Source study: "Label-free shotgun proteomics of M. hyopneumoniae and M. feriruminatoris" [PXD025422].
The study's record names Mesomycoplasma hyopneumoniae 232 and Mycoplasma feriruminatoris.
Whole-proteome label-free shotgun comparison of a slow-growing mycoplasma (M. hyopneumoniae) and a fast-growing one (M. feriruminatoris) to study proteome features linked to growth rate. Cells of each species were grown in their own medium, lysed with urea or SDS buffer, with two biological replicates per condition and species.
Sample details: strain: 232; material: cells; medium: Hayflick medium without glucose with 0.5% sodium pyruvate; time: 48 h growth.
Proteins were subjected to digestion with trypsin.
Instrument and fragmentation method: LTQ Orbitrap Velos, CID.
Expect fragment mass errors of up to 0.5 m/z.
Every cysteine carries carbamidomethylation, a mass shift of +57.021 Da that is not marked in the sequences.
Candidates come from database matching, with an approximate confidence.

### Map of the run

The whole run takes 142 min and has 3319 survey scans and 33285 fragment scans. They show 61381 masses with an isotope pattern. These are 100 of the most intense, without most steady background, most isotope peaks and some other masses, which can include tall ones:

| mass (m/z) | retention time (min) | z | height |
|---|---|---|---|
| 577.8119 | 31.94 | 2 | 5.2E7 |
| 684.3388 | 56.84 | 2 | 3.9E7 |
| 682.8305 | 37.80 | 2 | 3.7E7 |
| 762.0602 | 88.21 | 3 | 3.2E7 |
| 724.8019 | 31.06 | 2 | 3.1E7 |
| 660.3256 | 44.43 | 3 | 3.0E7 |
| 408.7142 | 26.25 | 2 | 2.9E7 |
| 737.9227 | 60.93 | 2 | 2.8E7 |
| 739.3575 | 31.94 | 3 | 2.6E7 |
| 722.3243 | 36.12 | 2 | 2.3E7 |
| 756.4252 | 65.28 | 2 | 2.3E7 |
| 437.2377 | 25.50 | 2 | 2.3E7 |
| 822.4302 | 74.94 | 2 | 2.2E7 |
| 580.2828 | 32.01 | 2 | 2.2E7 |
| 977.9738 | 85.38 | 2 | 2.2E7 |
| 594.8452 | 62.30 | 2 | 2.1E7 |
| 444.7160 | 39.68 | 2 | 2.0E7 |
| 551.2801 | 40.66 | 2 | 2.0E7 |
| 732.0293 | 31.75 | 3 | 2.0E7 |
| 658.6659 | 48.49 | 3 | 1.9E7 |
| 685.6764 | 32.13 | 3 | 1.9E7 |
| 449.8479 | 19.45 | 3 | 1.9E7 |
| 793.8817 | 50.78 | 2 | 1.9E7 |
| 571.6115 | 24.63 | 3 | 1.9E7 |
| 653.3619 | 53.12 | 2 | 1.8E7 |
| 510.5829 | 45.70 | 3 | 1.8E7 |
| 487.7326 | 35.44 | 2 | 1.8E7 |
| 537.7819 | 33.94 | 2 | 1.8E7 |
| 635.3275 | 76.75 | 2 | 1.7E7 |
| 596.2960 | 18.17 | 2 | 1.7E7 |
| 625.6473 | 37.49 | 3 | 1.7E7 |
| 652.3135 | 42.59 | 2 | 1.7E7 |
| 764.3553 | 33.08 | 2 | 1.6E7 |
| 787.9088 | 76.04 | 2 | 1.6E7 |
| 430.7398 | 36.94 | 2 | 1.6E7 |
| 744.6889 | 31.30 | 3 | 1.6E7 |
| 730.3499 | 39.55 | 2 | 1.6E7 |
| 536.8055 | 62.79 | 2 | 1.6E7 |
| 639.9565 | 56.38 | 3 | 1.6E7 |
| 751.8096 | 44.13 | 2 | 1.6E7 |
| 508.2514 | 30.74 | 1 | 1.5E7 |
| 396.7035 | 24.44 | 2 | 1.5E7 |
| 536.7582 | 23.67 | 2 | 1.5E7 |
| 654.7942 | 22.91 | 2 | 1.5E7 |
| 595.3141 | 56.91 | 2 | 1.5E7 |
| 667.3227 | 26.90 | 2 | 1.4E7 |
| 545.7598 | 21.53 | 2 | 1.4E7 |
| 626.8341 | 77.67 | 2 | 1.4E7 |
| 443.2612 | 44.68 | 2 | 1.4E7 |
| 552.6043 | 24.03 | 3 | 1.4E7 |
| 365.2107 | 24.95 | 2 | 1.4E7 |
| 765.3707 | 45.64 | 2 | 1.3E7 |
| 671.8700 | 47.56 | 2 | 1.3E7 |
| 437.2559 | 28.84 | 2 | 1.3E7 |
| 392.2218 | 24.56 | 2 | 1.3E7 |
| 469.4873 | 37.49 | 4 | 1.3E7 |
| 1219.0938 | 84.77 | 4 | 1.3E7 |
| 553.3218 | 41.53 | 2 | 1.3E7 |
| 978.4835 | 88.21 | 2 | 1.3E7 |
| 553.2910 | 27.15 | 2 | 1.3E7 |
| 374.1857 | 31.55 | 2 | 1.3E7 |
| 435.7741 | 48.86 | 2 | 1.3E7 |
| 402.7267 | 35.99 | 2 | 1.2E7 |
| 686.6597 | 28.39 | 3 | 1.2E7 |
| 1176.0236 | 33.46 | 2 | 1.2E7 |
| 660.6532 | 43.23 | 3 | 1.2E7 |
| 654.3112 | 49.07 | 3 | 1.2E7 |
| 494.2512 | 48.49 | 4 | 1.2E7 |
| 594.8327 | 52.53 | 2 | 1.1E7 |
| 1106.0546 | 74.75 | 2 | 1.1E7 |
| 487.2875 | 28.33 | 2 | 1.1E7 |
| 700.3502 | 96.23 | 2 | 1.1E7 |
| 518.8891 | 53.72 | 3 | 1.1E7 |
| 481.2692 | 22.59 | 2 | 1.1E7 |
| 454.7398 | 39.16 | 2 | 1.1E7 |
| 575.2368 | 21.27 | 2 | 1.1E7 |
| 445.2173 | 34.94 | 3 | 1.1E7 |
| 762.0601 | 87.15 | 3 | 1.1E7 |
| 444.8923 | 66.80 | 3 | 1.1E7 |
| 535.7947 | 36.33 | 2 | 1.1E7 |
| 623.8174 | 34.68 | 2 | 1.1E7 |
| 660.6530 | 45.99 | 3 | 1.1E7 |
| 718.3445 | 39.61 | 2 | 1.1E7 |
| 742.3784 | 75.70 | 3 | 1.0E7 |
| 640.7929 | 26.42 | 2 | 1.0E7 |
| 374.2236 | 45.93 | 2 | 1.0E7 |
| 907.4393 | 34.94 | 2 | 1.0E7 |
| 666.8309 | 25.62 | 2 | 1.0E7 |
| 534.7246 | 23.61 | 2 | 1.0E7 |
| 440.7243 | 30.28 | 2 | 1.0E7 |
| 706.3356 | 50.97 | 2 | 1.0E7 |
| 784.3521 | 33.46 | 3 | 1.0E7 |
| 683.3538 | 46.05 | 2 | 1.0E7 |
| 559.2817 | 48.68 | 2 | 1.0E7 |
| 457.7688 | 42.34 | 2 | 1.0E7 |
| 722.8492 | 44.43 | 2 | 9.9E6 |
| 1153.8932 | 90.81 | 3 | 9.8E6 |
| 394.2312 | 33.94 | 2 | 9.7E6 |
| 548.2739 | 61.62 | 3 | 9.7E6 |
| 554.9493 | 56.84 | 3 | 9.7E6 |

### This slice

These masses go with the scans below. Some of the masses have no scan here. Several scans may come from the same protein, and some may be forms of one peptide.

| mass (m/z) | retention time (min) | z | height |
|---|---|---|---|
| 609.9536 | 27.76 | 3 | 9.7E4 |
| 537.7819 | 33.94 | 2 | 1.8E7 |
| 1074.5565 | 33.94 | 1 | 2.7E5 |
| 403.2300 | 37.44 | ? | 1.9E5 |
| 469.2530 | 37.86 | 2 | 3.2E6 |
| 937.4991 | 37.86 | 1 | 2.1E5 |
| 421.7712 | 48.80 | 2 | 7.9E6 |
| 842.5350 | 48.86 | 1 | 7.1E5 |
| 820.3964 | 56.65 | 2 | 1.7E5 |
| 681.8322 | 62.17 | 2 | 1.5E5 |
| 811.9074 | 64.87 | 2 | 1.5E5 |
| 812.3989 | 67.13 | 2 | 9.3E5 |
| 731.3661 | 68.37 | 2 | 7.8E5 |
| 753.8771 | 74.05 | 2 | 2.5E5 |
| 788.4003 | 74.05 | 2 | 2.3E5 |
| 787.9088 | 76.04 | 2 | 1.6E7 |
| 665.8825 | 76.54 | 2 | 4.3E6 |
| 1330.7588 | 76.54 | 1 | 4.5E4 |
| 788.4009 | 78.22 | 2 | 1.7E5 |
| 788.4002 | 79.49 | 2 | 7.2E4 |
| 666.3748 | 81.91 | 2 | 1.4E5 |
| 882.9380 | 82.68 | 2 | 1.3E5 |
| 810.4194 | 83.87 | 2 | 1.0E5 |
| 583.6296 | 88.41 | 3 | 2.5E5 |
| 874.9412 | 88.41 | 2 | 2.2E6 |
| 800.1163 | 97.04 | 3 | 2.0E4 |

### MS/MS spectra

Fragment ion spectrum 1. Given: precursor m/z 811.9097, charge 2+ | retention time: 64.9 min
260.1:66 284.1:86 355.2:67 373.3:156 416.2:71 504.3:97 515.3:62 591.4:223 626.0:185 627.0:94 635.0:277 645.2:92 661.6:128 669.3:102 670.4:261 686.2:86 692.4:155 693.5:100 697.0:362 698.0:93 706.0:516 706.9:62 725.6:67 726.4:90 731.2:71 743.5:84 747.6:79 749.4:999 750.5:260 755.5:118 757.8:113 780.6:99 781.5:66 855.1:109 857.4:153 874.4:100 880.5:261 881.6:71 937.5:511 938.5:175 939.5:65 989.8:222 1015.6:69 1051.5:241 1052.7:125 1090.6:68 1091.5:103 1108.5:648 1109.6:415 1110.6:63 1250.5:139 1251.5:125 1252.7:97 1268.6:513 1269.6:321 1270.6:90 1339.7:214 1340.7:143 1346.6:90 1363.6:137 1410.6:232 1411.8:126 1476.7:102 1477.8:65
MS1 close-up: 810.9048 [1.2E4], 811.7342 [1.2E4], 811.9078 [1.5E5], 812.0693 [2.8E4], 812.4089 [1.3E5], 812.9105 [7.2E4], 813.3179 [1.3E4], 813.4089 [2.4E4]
Peak labels: 260.1 y(2), 284.1 b(3), 355.2 b(4), 373.3 y(3), 504.3 y(4), 515.3 b(5), 591.4 y(5), 635.0 y(12)²⁺, 669.3 b(7)-NH3, 670.4 y(13)²⁺, 686.2 b(7), 692.4 y(6), 697.0 y(14)-H2O²⁺, 706.0 y(14)²⁺, 726.4 b(8)-NH3, 743.5 b(8), 749.4 y(7), 750.5 y(7) isotope, 755.5 y(15)²⁺, 857.4 b(9)-NH3, 874.4 b(9), 880.5 y(8), 881.6 y(8) isotope, 937.5 y(9), 938.5 y(9) isotope, 1015.6 b(11)-NH3, 1051.5 y(10), 1052.7 y(10) isotope, 1090.6 y(11)-H2O, 1091.5 y(11)-NH3 or a(12), 1108.5 y(11), 1109.6 y(11) isotope, 1250.5 b(13), 1268.6 y(12), 1269.6 y(12) isotope, 1339.7 y(13), 1340.7 y(13) isotope, 1346.6 b(14)-NH3, 1363.6 b(14), 1410.6 y(14), 1411.8 y(14) isotope, 1476.7 b(15), 1477.8 b(15) isotope
Call: IVAACGNGMGTSMIIK
Conf.: secure, 99%

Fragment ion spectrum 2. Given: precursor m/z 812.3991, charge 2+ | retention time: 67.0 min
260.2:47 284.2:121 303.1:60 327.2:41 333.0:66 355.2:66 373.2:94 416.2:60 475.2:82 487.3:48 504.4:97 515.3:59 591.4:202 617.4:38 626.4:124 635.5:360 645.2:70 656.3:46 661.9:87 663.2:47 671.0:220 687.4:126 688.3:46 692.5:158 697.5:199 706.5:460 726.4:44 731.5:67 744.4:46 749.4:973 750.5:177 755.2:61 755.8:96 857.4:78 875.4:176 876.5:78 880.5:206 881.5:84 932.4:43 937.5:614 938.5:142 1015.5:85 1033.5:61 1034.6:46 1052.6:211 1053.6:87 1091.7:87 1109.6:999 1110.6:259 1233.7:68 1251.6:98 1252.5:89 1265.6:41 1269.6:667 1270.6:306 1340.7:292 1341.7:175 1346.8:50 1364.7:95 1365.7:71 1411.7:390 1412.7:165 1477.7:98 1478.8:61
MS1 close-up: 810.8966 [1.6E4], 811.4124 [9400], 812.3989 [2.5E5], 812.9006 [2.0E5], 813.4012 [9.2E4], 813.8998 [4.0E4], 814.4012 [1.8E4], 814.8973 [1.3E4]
Relative to scan 1, the neutral mass is about 0.98 Da heavier. Shared peaks include scan 1's y(4), y(5), y(6), y(7), y(8), y(9), y(12)²⁺ and y(15)²⁺.
Peak labels: 260.2 y(2), 284.2 b(3), 327.2 a(4), 355.2 b(4), 373.2 y(3), 504.4 y(4), 515.3 b(5), 591.4 y(5), 635.5 y(12)²⁺, 661.9 y(13)-H2O²⁺, 671.0 y(13)²⁺, 687.4 b(7), 688.3 b(7) isotope, 692.5 y(6), 697.5 y(14)-H2O²⁺, 706.5 y(14)²⁺, 726.4 b(8)-H2O, 731.5 y(7)-H2O, 744.4 b(8), 749.4 y(7), 750.5 y(7) isotope, 755.8 y(15)²⁺, 857.4 b(9)-H2O, 875.4 b(9), 876.5 b(9) isotope, 880.5 y(8), 881.5 y(8) isotope, 932.4 b(10), 937.5 y(9), 938.5 y(9) isotope, 1015.5 b(11)-H2O, 1033.5 b(11), 1052.6 y(10), 1053.6 y(10) isotope, 1109.6 y(11), 1110.6 y(11) isotope, 1251.6 b(13), 1269.6 y(12), 1270.6 y(12) isotope, 1340.7 y(13), 1341.7 y(13) isotope, 1364.7 b(14), 1365.7 b(14) isotope, 1411.7 y(14), 1412.7 y(14) isotope, 1477.7 b(15), 1478.8 b(15) isotope
Call: IVAACGN[+0.9840]GMGTSMIIK
Conf.: secure, 99%

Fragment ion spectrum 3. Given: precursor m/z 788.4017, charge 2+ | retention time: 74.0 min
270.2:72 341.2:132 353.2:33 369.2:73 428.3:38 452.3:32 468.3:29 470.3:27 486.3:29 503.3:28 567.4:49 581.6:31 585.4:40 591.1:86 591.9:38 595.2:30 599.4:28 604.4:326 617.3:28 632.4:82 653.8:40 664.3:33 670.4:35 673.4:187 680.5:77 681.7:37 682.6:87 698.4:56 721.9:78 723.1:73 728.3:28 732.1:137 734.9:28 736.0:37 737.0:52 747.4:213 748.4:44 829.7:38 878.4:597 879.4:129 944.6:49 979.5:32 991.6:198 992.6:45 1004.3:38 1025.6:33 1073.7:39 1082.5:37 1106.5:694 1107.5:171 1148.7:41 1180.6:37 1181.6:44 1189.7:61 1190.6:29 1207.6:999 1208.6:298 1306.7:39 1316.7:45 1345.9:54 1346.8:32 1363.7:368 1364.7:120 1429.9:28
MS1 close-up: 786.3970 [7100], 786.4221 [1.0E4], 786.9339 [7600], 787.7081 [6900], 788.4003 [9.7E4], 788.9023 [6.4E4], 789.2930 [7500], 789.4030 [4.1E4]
Peak labels: 270.2 b(3), 341.2 a(4), 369.2 b(4), 452.3 b(5)-H2O, 470.3 b(5), 486.3 y(4)-NH3, 503.3 y(4), 567.4 b(6)-H2O, 585.4 b(6), 604.4 y(10)²⁺, 632.4 y(5), 670.4 a(7), 673.4 y(12)-H2O²⁺, 680.5 b(7)-H2O, 682.6 y(12)²⁺, 698.4 b(7), 732.1 y(13)²⁺, 747.4 y(6), 748.4 y(6) isotope, 878.4 y(7), 879.4 y(7) isotope, 944.6 b(9), 991.6 y(8), 992.6 y(8) isotope, 1073.7 b(10), 1106.5 y(9), 1107.5 y(9) isotope, 1207.6 y(10), 1208.6 y(10) isotope, 1306.7 y(11), 1316.7 b(12), 1363.7 y(12), 1364.7 y(12) isotope
Call: IVGVTN[+0.9840]LMDENEIK
Conf.: secure, 99%

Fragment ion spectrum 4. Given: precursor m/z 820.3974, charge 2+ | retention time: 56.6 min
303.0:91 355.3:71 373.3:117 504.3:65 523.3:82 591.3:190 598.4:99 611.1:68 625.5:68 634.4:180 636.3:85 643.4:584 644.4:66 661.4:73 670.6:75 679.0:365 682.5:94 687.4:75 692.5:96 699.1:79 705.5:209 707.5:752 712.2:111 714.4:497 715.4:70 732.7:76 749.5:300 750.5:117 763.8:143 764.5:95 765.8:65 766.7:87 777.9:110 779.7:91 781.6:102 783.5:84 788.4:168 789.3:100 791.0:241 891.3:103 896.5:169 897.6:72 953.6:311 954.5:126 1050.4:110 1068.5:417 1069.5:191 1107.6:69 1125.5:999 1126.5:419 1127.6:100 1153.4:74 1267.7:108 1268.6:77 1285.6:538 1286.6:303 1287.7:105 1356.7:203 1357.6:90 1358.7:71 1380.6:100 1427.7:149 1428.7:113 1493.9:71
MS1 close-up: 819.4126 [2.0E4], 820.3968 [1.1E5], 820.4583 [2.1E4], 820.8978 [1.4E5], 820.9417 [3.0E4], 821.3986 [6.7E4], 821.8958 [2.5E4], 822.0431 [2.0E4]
Relative to scan 2, this peptide measures about 16.00 Da heavier. Shared peaks include scan 2's b(7), y(3), y(4), y(5), y(6) and y(7). Moved by the same mass: scan 2's b(9) to 891.3, b(14) to 1380.6, b(15) to 1493.9, y(8) to 896.5, y(9) to 953.6.
Peak labels: 373.3 y(3), 504.3 y(4), 591.3 y(5), 643.4 y(12)²⁺, 679.0 y(13)²⁺, 687.4 b(7), 692.5 y(6), 705.5 y(14)-H2O²⁺, 714.4 y(14)²⁺, 749.5 y(7), 750.5 y(7) isotope, 891.3 b(9), 896.5 y(8), 897.6 y(8) isotope, 953.6 y(9), 954.5 y(9) isotope, 1068.5 y(10), 1069.5 y(10) isotope, 1107.6 y(11)-H2O, 1125.5 y(11), 1126.5 y(11) isotope, 1267.7 b(13) or y(12)-H2O, 1285.6 y(12), 1286.6 y(12) isotope, 1356.7 y(13), 1357.6 y(13) isotope, 1380.6 b(14), 1427.7 y(14), 1428.7 y(14) isotope, 1493.9 b(15)
Call: IVAACGN[+0.9840]GM[+15.9949]GTSMIIK
Conf.: secure, 99%

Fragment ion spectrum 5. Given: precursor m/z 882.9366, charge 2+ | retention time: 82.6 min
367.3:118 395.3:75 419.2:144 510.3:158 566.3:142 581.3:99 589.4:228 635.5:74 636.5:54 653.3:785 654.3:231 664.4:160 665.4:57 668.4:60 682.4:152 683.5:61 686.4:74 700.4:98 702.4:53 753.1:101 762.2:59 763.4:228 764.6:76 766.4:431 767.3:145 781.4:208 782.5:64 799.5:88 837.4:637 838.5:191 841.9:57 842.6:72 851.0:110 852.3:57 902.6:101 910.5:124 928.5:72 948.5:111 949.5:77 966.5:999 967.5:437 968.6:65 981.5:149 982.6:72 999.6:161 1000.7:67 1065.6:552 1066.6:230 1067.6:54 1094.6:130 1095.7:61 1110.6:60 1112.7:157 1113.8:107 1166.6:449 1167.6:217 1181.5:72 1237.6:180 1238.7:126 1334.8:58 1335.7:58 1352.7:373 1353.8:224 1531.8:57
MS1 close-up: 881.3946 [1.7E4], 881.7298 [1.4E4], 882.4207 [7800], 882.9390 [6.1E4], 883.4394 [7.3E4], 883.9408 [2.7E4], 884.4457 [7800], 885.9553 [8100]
Peak labels: 395.3 b(4)-H2O, 419.2 y(4), 510.3 b(5)-H2O, 566.3 y(5), 581.3 b(6)-H2O, 653.3 y(6), 654.3 y(6) isotope, 682.4 b(7)-H2O, 683.5 b(7)-H2O isotope, 700.4 b(7), 753.1 y(15)-H2O²⁺, 762.2 y(15)²⁺, 766.4 y(7), 767.3 y(7) isotope, 781.4 b(8)-H2O, 782.5 b(8)-H2O isotope, 799.5 b(8), 837.4 y(8), 838.5 y(8) isotope, 910.5 b(9)-H2O, 928.5 b(9), 948.5 y(9)-H2O, 966.5 y(9), 967.5 y(9) isotope, 981.5 b(10)-H2O, 982.6 b(10)-H2O isotope, 999.6 b(10), 1000.7 b(10) isotope, 1065.6 y(10), 1066.6 y(10) isotope, 1094.6 b(11)-H2O, 1095.7 b(11)-H2O isotope, 1112.7 b(11), 1113.8 b(11) isotope, 1166.6 y(11), 1167.6 y(11) isotope, 1181.5 b(12)-H2O, 1237.6 y(12), 1238.7 y(12) isotope, 1335.7 y(13)-NH3, 1352.7 y(13), 1353.8 y(13) isotope, 1531.8 b(15)
Call: ELGIDATVEALSM[+15.9949]GQSK
Conf.: secure, 99%

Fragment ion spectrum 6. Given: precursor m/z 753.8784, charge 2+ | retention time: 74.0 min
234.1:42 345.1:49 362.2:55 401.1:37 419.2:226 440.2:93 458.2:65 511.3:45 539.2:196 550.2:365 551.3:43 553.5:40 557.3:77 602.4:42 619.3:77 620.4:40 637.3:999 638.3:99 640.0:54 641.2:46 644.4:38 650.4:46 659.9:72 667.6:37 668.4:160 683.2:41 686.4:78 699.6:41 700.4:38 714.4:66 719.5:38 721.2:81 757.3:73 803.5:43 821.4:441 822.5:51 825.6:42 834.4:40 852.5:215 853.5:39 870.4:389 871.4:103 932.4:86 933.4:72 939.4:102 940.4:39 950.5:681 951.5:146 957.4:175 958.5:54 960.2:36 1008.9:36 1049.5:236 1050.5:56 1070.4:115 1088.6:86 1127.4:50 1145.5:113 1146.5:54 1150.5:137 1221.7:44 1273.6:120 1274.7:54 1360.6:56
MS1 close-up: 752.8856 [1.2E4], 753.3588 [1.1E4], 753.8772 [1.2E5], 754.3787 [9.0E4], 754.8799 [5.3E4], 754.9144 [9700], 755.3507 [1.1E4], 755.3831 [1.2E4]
Peak labels: 234.1 y(2), 345.1 y(3)-NH3, 362.2 y(3), 401.1 y(4)-H2O, 419.2 y(4), 440.2 b(5)-H2O, 458.2 b(5), 539.2 b(6)-H2O, 550.2 y(5), 551.3 y(5) isotope, 557.3 b(6), 619.3 y(6)-H2O, 620.4 y(6)-H2O isotope, 637.3 y(6), 638.3 y(6) isotope, 668.4 b(7)-H2O, 686.4 b(7), 757.3 b(8), 803.5 y(8)-H2O, 821.4 y(8), 822.5 y(8) isotope, 852.5 b(9)-H2O, 853.5 b(9)-H2O isotope, 870.4 b(9), 871.4 b(9) isotope, 932.4 y(9)-H2O, 939.4 b(10)-H2O, 940.4 b(10)-H2O isotope, 950.5 y(9), 951.5 y(9) isotope, 957.4 b(10), 958.5 b(10) isotope, 1049.5 y(10), 1050.5 y(10) isotope, 1070.4 b(11)-H2O, 1088.6 b(11), 1127.4 b(12)-H2O, 1145.5 b(12), 1146.5 b(12) isotope, 1150.5 y(11), 1221.7 y(12), 1273.6 b(13), 1274.7 b(13) isotope, 1360.6 b(14)
Call: GIDATVEALSMGQSK
Conf.: secure, 99%

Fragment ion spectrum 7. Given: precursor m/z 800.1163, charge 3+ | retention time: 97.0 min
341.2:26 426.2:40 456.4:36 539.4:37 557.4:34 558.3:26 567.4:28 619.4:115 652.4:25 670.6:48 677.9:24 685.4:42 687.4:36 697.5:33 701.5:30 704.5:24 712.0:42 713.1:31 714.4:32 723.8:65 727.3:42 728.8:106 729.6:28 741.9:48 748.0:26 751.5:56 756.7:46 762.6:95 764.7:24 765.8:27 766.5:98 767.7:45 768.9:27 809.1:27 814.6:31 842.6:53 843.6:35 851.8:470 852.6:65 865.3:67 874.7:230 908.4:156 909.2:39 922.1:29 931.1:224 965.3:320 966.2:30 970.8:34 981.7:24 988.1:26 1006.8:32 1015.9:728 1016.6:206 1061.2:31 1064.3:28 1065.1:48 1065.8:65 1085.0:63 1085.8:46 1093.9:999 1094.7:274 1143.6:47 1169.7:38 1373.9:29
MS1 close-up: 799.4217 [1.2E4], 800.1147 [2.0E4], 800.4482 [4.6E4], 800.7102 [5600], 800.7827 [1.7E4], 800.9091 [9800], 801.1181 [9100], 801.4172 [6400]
Peak labels: 456.4 y(4), 539.4 y(5)-H2O, 557.4 y(5), 567.4 b(6)-NH3, 670.6 y(6), 697.5 b(7), 728.8 y(13)²⁺, 762.6 y(21)³⁺, 842.6 y(8), 843.6 y(8) isotope, 851.8 y(15)²⁺, 908.4 y(16)²⁺, 965.3 y(17)²⁺, 970.8 y(9), 1015.9 y(18)²⁺, 1065.1 y(19)²⁺, 1093.9 y(20)²⁺
Call: IVGVTNLMDENEIKTALTPVLK
Conf.: secure, 99%

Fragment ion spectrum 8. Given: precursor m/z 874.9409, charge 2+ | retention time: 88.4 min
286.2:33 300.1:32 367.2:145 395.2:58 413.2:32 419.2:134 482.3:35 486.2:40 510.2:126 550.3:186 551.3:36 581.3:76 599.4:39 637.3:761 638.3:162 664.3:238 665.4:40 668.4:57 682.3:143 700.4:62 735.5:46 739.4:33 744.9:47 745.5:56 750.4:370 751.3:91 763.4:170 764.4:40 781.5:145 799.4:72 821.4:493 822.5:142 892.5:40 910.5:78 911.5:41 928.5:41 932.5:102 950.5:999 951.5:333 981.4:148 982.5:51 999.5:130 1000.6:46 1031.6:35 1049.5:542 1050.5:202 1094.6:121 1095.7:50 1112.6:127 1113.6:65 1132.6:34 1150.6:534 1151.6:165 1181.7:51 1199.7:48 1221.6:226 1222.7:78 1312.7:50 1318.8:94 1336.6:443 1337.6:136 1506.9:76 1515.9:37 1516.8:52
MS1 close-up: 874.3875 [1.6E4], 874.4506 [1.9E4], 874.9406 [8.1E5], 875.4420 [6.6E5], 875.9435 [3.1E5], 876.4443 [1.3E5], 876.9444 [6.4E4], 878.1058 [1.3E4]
Against scan 5, this peptide measures about 15.99 Da lighter. The peaks in common include scan 5's b(7), b(8), b(9), b(10), b(11) and y(4). Moved by the same mass: that scan's y(5) to 550.3, y(6) to 637.3, y(7) to 750.4, y(8) to 821.4, y(9) to 950.5.
Peak labels: 300.1 b(3), 395.2 b(4)-H2O, 413.2 b(4), 419.2 y(4), 510.2 b(5)-H2O, 550.3 y(5), 551.3 y(5) isotope, 581.3 b(6)-H2O, 599.4 b(6), 637.3 y(6), 638.3 y(6) isotope, 682.3 b(7)-H2O, 700.4 b(7), 744.9 y(15)-H2O²⁺, 750.4 y(7), 751.3 y(7) isotope, 781.5 b(8)-H2O, 799.4 b(8), 821.4 y(8), 822.5 y(8) isotope, 910.5 b(9)-H2O, 928.5 b(9), 932.5 y(9)-H2O, 950.5 y(9), 951.5 y(9) isotope, 981.4 b(10)-H2O, 999.5 b(10), 1000.6 b(10) isotope, 1031.6 y(10)-H2O, 1049.5 y(10), 1050.5 y(10) isotope, 1094.6 b(11)-H2O, 1095.7 b(11)-H2O isotope, 1112.6 b(11), 1113.6 b(11) isotope, 1132.6 y(11)-H2O, 1150.6 y(11), 1151.6 y(11) isotope, 1181.7 b(12)-H2O, 1199.7 b(12), 1221.6 y(12), 1222.7 y(12) isotope, 1312.7 b(13)-H2O, 1336.6 y(13), 1337.6 y(13) isotope
Call: ELGIDATVEALSMGQSK
Conf.: secure, 99%

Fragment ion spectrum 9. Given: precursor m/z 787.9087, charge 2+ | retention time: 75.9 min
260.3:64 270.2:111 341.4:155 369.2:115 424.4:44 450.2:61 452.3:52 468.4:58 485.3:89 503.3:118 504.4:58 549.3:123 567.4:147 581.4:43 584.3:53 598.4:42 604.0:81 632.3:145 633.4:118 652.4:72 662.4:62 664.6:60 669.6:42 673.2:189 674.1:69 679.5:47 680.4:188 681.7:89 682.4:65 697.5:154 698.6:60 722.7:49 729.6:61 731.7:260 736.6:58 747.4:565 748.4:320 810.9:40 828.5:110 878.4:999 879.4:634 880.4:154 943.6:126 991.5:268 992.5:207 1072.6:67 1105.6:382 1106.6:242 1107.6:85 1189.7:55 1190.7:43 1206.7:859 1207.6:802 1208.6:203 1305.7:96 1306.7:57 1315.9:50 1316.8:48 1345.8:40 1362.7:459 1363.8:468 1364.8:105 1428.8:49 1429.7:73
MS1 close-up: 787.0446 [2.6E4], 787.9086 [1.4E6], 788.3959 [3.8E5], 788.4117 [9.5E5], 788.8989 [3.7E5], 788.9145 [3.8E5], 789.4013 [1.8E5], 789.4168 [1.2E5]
Against scan 3, the neutral mass is about 0.99 Da lighter. Shared peaks include scan 3's b(4), y(4), y(5), y(6), y(7), y(8), y(10)²⁺ and y(13)²⁺.
Peak labels: 260.3 y(2), 270.2 b(3), 341.4 a(4), 369.2 b(4), 452.3 b(5)-H2O, 485.3 y(4)-H2O, 503.3 y(4), 567.4 b(6)-NH3, 584.3 b(6), 604.0 y(10)²⁺, 632.3 y(5), 669.6 a(7), 679.5 b(7)-H2O, 680.4 b(7)-NH3, 697.5 b(7), 698.6 b(7) isotope, 731.7 y(13)²⁺, 747.4 y(6), 748.4 y(6) isotope, 828.5 b(8), 878.4 y(7), 879.4 y(7) isotope, 943.6 b(9), 991.5 y(8), 992.5 y(8) isotope, 1072.6 b(10), 1105.6 y(9), 1106.6 y(9) isotope, 1189.7 y(10)-NH3, 1190.7 y(10)-NH3 isotope, 1206.7 y(10), 1207.6 y(10) isotope, 1305.7 y(11), 1306.7 y(11) isotope, 1345.8 y(12)-NH3, 1362.7 y(12), 1363.8 y(12) isotope, 1428.8 b(13)
Call: IVGVTNLMDENEIK
Conf.: secure, 99%

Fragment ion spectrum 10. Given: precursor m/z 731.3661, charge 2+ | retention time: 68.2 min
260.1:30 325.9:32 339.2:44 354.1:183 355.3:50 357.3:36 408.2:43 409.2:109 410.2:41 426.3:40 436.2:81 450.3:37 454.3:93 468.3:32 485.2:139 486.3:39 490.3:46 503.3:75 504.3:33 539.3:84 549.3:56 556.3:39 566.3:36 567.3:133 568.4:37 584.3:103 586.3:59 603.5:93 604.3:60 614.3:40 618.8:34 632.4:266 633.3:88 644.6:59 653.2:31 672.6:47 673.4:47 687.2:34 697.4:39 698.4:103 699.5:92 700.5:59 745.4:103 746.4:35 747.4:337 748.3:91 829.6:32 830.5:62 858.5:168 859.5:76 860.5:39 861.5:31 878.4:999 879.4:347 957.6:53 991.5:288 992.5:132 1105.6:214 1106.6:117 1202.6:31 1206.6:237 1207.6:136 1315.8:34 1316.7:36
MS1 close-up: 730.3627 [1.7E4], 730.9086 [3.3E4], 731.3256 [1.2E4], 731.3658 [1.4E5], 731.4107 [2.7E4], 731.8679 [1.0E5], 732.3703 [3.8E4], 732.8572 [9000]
Against scan 9, the neutral mass is about 113.09 Da lighter. The peaks in common include scan 9's y(2), y(4), y(5), y(6), y(7), y(8), y(9) and y(10). Shifted by that mass: that scan's b(7) to 584.3 (b(6) here), b(9) to 830.5 (b(8) here).
Peak labels: 260.1 y(2), 339.2 b(4)-H2O, 357.3 b(4), 454.3 b(5)-NH3, 503.3 y(4), 504.3 y(4) isotope, 566.3 b(6)-H2O, 567.3 b(6)-NH3, 568.4 b(6)-NH3 isotope, 584.3 b(6), 614.3 y(5)-H2O, 632.4 y(5), 633.3 y(5) isotope, 697.4 b(7)-H2O, 698.4 b(7)-NH3, 747.4 y(6), 748.3 y(6) isotope, 830.5 b(8), 878.4 y(7), 879.4 y(7) isotope, 991.5 y(8), 992.5 y(8) isotope, 1105.6 y(9), 1106.6 y(9) isotope, 1202.6 b(11), 1206.6 y(10), 1207.6 y(10) isotope
Call: VGVTNLMDENEIK
Conf.: secure, 99%

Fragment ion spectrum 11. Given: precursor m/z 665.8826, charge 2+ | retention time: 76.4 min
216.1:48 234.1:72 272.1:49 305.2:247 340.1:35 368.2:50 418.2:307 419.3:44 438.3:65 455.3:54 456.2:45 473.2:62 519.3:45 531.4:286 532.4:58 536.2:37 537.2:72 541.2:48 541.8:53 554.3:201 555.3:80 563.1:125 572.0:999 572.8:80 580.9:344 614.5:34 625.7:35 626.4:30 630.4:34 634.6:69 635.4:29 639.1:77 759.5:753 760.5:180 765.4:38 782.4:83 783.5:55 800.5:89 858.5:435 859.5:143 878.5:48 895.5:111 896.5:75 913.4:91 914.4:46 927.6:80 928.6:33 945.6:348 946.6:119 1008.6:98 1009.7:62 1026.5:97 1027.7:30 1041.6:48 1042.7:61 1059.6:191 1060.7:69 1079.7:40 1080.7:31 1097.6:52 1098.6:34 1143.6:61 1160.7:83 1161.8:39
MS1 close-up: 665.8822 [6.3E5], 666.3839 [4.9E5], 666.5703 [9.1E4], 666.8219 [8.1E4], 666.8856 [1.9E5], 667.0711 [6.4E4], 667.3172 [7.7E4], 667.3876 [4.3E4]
Peak labels: 216.1 y(2)-H2O, 234.1 y(2), 272.1 b(3), 305.2 y(3), 368.2 b(4)-H2O, 418.2 y(4), 419.3 y(4) isotope, 455.3 b(5)-H2O, 473.2 b(5), 531.4 y(5), 532.4 y(5) isotope, 554.3 b(6)-H2O, 572.0 y(11)-H2O²⁺, 580.9 y(11)²⁺, 626.4 y(6)-H2O, 759.5 y(7), 760.5 y(7) isotope, 782.4 b(8)-H2O, 800.5 b(8), 858.5 y(8), 859.5 y(8) isotope, 895.5 b(9)-H2O, 913.4 b(9), 914.4 b(9) isotope, 927.6 y(9)-H2O, 945.6 y(9), 946.6 y(9) isotope, 1008.6 b(10)-H2O, 1026.5 b(10), 1027.7 b(10) isotope, 1041.6 y(10)-H2O, 1059.6 y(10), 1060.7 y(10) isotope, 1079.7 b(11)-H2O, 1097.6 b(11), 1098.6 b(11) isotope, 1143.6 y(11)-NH3, 1160.7 y(11), 1161.8 y(11) isotope
Call: GLTNSVDIIIASK
Conf.: secure, 99%

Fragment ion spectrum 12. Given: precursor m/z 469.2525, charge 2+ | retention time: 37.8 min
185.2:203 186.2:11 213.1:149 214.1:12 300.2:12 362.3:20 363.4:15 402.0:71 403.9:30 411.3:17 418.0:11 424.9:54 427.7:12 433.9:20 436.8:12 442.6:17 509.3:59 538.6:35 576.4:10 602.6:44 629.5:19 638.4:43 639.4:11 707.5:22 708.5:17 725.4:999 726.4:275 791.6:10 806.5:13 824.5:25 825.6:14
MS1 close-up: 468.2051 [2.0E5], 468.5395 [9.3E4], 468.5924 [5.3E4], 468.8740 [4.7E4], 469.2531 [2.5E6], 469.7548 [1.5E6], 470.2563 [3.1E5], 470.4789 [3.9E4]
Peak labels: 185.2 a(2), 213.1 b(2), 403.9 y(7)-H2O²⁺, 509.3 y(4), 638.4 y(5), 639.4 y(5) isotope, 707.5 y(6)-H2O, 725.4 y(6), 726.4 y(6) isotope, 824.5 y(7), 825.6 y(7) isotope
Call: LVSEFSQK
Conf.: secure, 99%

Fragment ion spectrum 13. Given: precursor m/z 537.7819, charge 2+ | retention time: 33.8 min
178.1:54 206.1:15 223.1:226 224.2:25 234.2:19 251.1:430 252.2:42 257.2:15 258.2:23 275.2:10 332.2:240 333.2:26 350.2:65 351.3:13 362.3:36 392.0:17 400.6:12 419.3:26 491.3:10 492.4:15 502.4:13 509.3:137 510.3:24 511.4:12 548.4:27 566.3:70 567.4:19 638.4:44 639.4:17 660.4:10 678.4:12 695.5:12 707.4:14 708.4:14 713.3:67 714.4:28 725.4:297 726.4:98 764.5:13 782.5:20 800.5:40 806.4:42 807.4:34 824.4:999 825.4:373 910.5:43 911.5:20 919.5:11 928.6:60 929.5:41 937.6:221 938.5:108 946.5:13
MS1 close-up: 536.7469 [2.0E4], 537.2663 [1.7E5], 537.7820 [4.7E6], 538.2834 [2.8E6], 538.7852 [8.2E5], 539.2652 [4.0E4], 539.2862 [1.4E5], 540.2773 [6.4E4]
Compared with scan 12, this peptide measures about 137.06 Da heavier. The peaks in common include scan 12's y(4), y(5), y(6) and y(7). Moved by the same mass: scan 12's b(2) to 350.2 (b(3) here).
Peak labels: 223.1 a(2), 251.1 b(2), 258.2 y(2)-NH3, 275.2 y(2), 332.2 b(3)-H2O, 350.2 b(3), 351.3 b(3) isotope, 362.3 y(3), 419.3 b(4)-H2O, 509.3 y(4), 510.3 y(4) isotope, 548.4 b(5)-H2O, 566.3 b(5), 567.4 b(5) isotope, 638.4 y(5), 639.4 y(5) isotope, 713.3 b(6), 714.4 b(6) isotope, 725.4 y(6), 726.4 y(6) isotope, 782.5 b(7)-H2O, 800.5 b(7), 806.4 y(7)-H2O, 824.4 y(7), 825.4 y(7) isotope, 910.5 b(8)-H2O, 928.6 b(8), 929.5 b(8) isotope, 937.6 y(8), 938.5 y(8) isotope
Call: HLVSEFSQK
Conf.: secure, 99%

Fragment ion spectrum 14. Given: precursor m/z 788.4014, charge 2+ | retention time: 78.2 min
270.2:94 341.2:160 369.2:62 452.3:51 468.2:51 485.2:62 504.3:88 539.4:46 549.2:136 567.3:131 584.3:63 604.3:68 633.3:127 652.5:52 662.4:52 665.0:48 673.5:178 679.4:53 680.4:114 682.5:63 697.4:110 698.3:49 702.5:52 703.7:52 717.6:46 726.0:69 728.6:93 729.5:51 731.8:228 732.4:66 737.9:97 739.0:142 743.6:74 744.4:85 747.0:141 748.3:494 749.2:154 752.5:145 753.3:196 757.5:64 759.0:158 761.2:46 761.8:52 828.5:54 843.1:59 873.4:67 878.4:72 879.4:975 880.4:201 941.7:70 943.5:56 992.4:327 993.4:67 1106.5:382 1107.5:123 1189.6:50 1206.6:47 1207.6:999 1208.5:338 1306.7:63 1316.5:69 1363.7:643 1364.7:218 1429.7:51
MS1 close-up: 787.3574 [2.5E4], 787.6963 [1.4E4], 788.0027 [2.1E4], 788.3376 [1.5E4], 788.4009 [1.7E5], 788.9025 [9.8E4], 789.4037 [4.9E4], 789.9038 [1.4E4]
Same precursor as scan 3, but 4 min later. A modification may sit on another residue here, which would move the fragments between the two sites. The peaks in common include that scan's b(12), y(9), y(10), y(10)²⁺, y(11), y(12), y(12)²⁺ and y(13)²⁺.
Peak labels: 270.2 b(3), 341.2 a(4), 369.2 b(4), 452.3 b(5)-H2O, 504.3 y(4), 567.3 b(6)-NH3, 584.3 b(6), 604.3 y(10)²⁺, 633.3 y(5), 673.5 y(12)-H2O²⁺, 679.4 b(7)-H2O, 680.4 b(7)-NH3, 682.5 y(12)²⁺, 697.4 b(7), 698.3 b(7) isotope, 731.8 y(13)²⁺, 748.3 y(6), 749.2 y(6) isotope, 828.5 b(8), 879.4 y(7), 880.4 y(7) isotope, 943.5 b(9), 992.4 y(8), 993.4 y(8) isotope, 1106.5 y(9), 1107.5 y(9) isotope, 1189.6 y(10)-H2O, 1207.6 y(10), 1208.5 y(10) isotope, 1306.7 y(11), 1316.5 b(12), 1363.7 y(12), 1364.7 y(12) isotope, 1429.7 b(13)
Call: IVGVTNLMDEN[+0.9840]EIK
Conf.: probable, 95%

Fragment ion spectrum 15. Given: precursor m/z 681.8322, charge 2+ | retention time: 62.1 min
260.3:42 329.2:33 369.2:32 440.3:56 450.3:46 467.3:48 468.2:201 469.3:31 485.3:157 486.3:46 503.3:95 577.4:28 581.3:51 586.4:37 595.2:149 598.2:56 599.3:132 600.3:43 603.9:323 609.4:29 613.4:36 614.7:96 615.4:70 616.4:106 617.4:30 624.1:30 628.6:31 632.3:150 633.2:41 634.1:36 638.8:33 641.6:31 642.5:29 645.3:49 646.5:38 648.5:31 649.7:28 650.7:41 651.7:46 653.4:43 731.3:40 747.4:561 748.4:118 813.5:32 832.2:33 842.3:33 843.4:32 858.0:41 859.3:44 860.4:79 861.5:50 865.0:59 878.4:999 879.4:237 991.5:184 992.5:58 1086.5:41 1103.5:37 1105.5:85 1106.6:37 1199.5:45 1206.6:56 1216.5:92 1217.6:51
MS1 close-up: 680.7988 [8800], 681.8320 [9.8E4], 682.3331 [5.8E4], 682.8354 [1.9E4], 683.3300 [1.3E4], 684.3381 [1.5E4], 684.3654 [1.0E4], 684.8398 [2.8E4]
Relative to scan 10, this peptide measures about 99.07 Da lighter. The peaks in common include that scan's y(2), y(4), y(5), y(6), y(7), y(8), y(9) and y(10). Shifted by that mass: scan 10's b(6) to 485.3 (b(5) here), b(8) to 731.3 (b(7) here), b(11) to 1103.5 (b(10) here).
Peak labels: 260.3 y(2), 467.3 b(5)-H2O, 468.2 b(5)-NH3, 469.3 b(5)-NH3 isotope, 485.3 b(5), 503.3 y(4), 599.3 b(6)-NH3, 600.3 b(6)-NH3 isotope, 603.9 y(10)²⁺, 615.4 y(5)-NH3, 616.4 b(6), 617.4 b(6) isotope, 632.3 y(5), 633.2 y(5) isotope, 653.4 y(11)²⁺, 731.3 b(7), 747.4 y(6), 748.4 y(6) isotope, 842.3 b(8)-H2O, 878.4 y(7), 879.4 y(7) isotope, 991.5 y(8), 992.5 y(8) isotope, 1086.5 b(10)-NH3, 1103.5 b(10), 1105.5 y(9), 1106.6 y(9) isotope, 1199.5 b(11)-NH3, 1206.6 y(10), 1216.5 b(11), 1217.6 b(11) isotope
Call: GVTNLMDENEIK
Conf.: secure, 99%

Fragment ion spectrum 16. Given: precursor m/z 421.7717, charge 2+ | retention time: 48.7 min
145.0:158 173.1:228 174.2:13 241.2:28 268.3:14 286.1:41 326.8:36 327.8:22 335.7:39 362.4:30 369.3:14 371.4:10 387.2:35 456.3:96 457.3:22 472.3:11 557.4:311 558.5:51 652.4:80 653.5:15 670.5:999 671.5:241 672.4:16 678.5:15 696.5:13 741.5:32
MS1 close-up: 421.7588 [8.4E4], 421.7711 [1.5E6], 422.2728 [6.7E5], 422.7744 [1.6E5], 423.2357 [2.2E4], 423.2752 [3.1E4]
Against scan 7, this peptide measures about 1555.80 Da lighter. Shared peaks include that scan's y(4), y(5) and y(6).
Peak labels: 145.0 a(2), 173.1 b(2), 286.1 b(3), 326.8 y(6)-H2O²⁺, 335.7 y(6)²⁺, 362.4 y(7)-H2O²⁺, 387.2 b(4), 456.3 y(4), 457.3 y(4) isotope, 557.4 y(5), 558.5 y(5) isotope, 652.4 y(6)-H2O, 670.5 y(6), 671.5 y(6) isotope, 696.5 b(7), 741.5 y(7)
Call: TALTPVLK
Conf.: secure, 99%

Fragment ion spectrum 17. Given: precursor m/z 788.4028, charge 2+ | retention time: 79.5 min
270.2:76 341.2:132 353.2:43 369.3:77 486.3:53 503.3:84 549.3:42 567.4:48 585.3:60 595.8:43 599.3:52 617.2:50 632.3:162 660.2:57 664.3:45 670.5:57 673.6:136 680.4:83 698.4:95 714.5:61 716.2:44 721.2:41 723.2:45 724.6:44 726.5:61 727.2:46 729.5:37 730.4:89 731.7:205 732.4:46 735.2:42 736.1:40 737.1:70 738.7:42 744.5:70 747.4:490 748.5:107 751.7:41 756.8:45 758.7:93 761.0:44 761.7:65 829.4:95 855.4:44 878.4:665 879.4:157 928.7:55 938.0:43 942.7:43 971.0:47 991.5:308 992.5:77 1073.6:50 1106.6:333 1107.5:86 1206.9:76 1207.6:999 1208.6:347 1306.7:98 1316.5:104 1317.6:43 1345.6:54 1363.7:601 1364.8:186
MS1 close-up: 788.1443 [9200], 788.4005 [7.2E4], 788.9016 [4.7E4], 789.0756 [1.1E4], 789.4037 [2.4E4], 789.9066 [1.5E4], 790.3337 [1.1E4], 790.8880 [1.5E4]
Same precursor as scan 3, but 6 min later. The peaks in common include that scan's y(6), y(7), y(8), y(9), y(10), y(11), y(12) and y(13)²⁺.
Peak labels: 270.2 b(3), 341.2 a(4), 369.3 b(4), 486.3 y(4)-NH3, 503.3 y(4), 567.4 b(6)-H2O, 585.3 b(6), 632.3 y(5), 670.5 a(7), 673.6 y(12)-H2O²⁺, 680.4 b(7)-H2O, 698.4 b(7), 730.4 y(6)-NH3, 731.7 y(13)²⁺, 747.4 y(6), 748.5 y(6) isotope, 829.4 b(8), 878.4 y(7), 879.4 y(7) isotope, 991.5 y(8), 992.5 y(8) isotope, 1073.6 b(10), 1106.6 y(9), 1107.5 y(9) isotope, 1207.6 y(10), 1208.6 y(10) isotope, 1306.7 y(11), 1316.5 b(12), 1317.6 b(12) isotope, 1345.6 y(12)-H2O, 1363.7 y(12), 1364.8 y(12) isotope
Call: IVGVTN[+0.9840]LMDENEIK
Conf.: secure, 99%

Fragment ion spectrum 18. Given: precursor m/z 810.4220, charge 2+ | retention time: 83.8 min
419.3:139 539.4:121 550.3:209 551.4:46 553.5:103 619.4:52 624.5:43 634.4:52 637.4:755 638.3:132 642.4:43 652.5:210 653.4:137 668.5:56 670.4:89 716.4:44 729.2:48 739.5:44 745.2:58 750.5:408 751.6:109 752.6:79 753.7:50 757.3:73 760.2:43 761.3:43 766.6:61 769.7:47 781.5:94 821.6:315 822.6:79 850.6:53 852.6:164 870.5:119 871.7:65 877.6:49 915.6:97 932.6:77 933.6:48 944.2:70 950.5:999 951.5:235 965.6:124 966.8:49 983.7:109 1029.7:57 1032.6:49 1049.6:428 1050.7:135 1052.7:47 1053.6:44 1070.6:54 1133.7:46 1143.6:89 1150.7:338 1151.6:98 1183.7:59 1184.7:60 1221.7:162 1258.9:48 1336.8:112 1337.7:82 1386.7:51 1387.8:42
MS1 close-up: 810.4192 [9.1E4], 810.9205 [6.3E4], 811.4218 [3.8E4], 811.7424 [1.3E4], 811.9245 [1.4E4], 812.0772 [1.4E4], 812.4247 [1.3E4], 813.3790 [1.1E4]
Against scan 6, the neutral mass is about 113.09 Da heavier. Shared peaks include that scan's y(4), y(5), y(6), y(8), y(9), y(10), y(11) and y(12). Moved by the same mass: scan 6's b(6) to 670.4 (b(7) here), b(8) to 870.5 (b(9) here), b(9) to 983.7 (b(10) here), b(10) to 1070.6 (b(11) here), b(13) to 1386.7 (b(14) here).
Peak labels: 419.3 y(4), 550.3 y(5), 551.4 y(5) isotope, 553.5 b(6)-H2O, 619.4 y(6)-H2O, 637.4 y(6), 638.3 y(6) isotope, 642.4 a(7), 652.5 b(7)-H2O, 670.4 b(7), 750.5 y(7), 751.6 y(7) isotope, 781.5 b(8)-H2O, 821.6 y(8), 822.6 y(8) isotope, 852.6 b(9)-H2O, 870.5 b(9), 871.7 b(9) isotope, 932.6 y(9)-H2O, 950.5 y(9), 951.5 y(9) isotope, 965.6 b(10)-H2O, 966.8 b(10)-H2O isotope, 983.7 b(10), 1032.6 y(10)-NH3, 1049.6 y(10), 1050.7 y(10) isotope, 1052.7 b(11)-H2O, 1070.6 b(11), 1133.7 y(11)-NH3, 1150.7 y(11), 1151.6 y(11) isotope, 1183.7 b(12)-H2O, 1221.7 y(12), 1336.8 y(13), 1337.7 y(13) isotope, 1386.7 b(14), 1387.8 b(14) isotope
Call: LGIDATVEALSMGQSK
Conf.: secure, 99%

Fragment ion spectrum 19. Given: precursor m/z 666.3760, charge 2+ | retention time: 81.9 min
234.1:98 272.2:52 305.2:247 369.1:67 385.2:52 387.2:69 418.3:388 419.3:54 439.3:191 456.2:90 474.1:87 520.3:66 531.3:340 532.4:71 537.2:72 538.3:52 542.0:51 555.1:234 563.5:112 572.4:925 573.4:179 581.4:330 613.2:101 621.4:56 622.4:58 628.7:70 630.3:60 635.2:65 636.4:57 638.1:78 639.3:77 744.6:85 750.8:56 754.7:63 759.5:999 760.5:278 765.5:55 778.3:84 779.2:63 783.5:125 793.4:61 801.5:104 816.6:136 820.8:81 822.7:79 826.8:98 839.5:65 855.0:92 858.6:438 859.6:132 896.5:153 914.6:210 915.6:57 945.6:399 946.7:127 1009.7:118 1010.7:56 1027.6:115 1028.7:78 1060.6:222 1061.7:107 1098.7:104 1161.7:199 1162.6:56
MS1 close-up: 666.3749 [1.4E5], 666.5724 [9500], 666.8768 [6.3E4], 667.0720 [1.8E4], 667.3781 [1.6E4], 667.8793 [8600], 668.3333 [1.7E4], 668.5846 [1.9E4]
Relative to scan 11, the neutral mass is about 0.99 Da heavier. Shared peaks include scan 11's y(2), y(3), y(4), y(5), y(7), y(8), y(9) and y(11)²⁺.
Peak labels: 234.1 y(2), 272.2 b(3), 305.2 y(3), 369.1 b(4)-H2O, 387.2 b(4), 418.3 y(4), 419.3 y(4) isotope, 456.2 b(5)-H2O, 474.1 b(5), 531.3 y(5), 532.4 y(5) isotope, 572.4 y(11)-H2O²⁺, 581.4 y(11)²⁺, 638.1 y(12)²⁺, 759.5 y(7), 760.5 y(7) isotope, 783.5 b(8)-H2O, 801.5 b(8), 858.6 y(8), 859.6 y(8) isotope, 896.5 b(9)-H2O, 914.6 b(9), 915.6 b(9) isotope, 945.6 y(9), 946.7 y(9) isotope, 1009.7 b(10)-H2O, 1027.6 b(10), 1028.7 b(10) isotope, 1060.6 y(10), 1061.7 y(10) isotope, 1098.7 b(11), 1161.7 y(11), 1162.6 y(11) isotope
Call: GLTN[+0.9840]SVDIIIASK
Conf.: secure, 99%

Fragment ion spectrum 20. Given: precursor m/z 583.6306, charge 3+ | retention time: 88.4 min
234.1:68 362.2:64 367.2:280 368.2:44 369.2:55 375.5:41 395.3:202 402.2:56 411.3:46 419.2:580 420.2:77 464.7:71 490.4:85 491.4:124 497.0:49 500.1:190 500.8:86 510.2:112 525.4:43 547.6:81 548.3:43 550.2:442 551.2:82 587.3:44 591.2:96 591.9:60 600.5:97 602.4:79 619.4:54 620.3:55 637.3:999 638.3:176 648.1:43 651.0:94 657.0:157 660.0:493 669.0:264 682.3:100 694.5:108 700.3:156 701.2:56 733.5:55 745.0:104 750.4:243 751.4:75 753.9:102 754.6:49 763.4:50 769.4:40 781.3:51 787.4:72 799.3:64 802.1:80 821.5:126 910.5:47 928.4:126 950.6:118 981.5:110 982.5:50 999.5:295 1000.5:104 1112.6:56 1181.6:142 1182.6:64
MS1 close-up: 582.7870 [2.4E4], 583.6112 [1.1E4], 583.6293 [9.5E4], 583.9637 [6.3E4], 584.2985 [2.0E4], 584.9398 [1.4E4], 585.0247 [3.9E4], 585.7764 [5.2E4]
Same neutral mass as scan 8, in a different charge state and at about the same time. Shared peaks include that scan's b(10), b(11), y(4), y(5), y(6), y(7), y(8) and y(9).
Peak labels: 234.1 y(2), 362.2 y(3), 395.3 b(4)-H2O, 411.3 y(8)²⁺, 419.2 y(4), 420.2 y(4) isotope, 464.7 b(9)²⁺, 491.4 b(10)-H2O²⁺, 500.1 b(10)²⁺, 510.2 b(5)-H2O, 525.4 y(10)²⁺, 550.2 y(5), 551.2 y(5) isotope, 591.2 b(12)-H2O²⁺, 600.5 b(12)²⁺, 602.4 y(12)-H2O²⁺, 620.3 y(6)-NH3, 637.3 y(6), 638.3 y(6) isotope, 657.0 b(13)-H2O²⁺, 660.0 y(13)-H2O²⁺, 669.0 y(13)²⁺, 682.3 b(7)-H2O, 694.5 b(14)²⁺, 700.3 b(7), 701.2 b(7) isotope, 745.0 y(15)-H2O²⁺, 750.4 y(7), 751.4 y(7) isotope, 753.9 y(15)²⁺, 781.3 b(8)-H2O, 799.3 b(8), 802.1 b(16)²⁺, 821.5 y(8), 910.5 b(9)-H2O, 928.4 b(9), 950.6 y(9), 981.5 b(10)-H2O, 982.5 b(10)-H2O isotope, 999.5 b(10), 1000.5 b(10) isotope, 1112.6 b(11), 1181.6 b(12)-H2O, 1182.6 b(12)-H2O isotope
Call: ELGIDATVEALSMGQSK
Conf.: secure, 99%

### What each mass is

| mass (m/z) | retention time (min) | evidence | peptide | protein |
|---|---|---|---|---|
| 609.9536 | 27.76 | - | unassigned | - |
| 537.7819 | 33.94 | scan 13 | HLVSEFSQK | sgaB |
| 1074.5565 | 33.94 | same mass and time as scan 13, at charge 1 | HLVSEFSQK | sgaB |
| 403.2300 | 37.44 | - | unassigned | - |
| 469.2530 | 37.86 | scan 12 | LVSEFSQK | sgaB |
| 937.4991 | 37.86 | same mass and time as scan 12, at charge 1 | LVSEFSQK | sgaB |
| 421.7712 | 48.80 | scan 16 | TALTPVLK | sgaB |
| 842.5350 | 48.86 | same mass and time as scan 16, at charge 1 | TALTPVLK | sgaB |
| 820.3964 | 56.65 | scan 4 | IVAACGN[+0.9840]GM[+15.9949]GTSMIIK | sgaB |
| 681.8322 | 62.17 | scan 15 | GVTNLMDENEIK | sgaB |
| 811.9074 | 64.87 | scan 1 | IVAACGNGMGTSMIIK | sgaB |
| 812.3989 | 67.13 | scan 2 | IVAACGN[+0.9840]GMGTSMIIK | sgaB |
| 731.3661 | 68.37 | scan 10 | VGVTNLMDENEIK | sgaB |
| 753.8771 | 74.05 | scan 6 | GIDATVEALSMGQSK | sgaB |
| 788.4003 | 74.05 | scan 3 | IVGVTN[+0.9840]LMDENEIK | sgaB |
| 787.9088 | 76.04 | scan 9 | IVGVTNLMDENEIK | sgaB |
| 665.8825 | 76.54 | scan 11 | GLTNSVDIIIASK | sgaB |
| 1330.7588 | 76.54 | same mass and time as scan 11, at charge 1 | GLTNSVDIIIASK | sgaB |
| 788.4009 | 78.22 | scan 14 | IVGVTNLMDEN[+0.9840]EIK | sgaB |
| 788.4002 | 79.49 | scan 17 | IVGVTN[+0.9840]LMDENEIK | sgaB |
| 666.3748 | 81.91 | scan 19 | GLTN[+0.9840]SVDIIIASK | sgaB |
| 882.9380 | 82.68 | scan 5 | ELGIDATVEALSM[+15.9949]GQSK | sgaB |
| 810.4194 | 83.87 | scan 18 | LGIDATVEALSMGQSK | sgaB |
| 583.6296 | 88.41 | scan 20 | ELGIDATVEALSMGQSK | sgaB |
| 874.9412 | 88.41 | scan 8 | ELGIDATVEALSMGQSK | sgaB |
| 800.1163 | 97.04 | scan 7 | IVGVTNLMDENEIKTALTPVLK | sgaB |

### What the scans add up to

- Scans 1, 2, 3, 4, 5, 6, 7, 8, 9, 10, 11, 12, 13, 14, 15, 16, 17, 18, 19 and 20: 12 peptides of Pentitol phosphotransferase enzyme II, B component (sgaB, Q600R7, Mesomycoplasma hyopneumoniae). These scans cover residues 5-20, 29-67 and 72-93 of its 96 residues.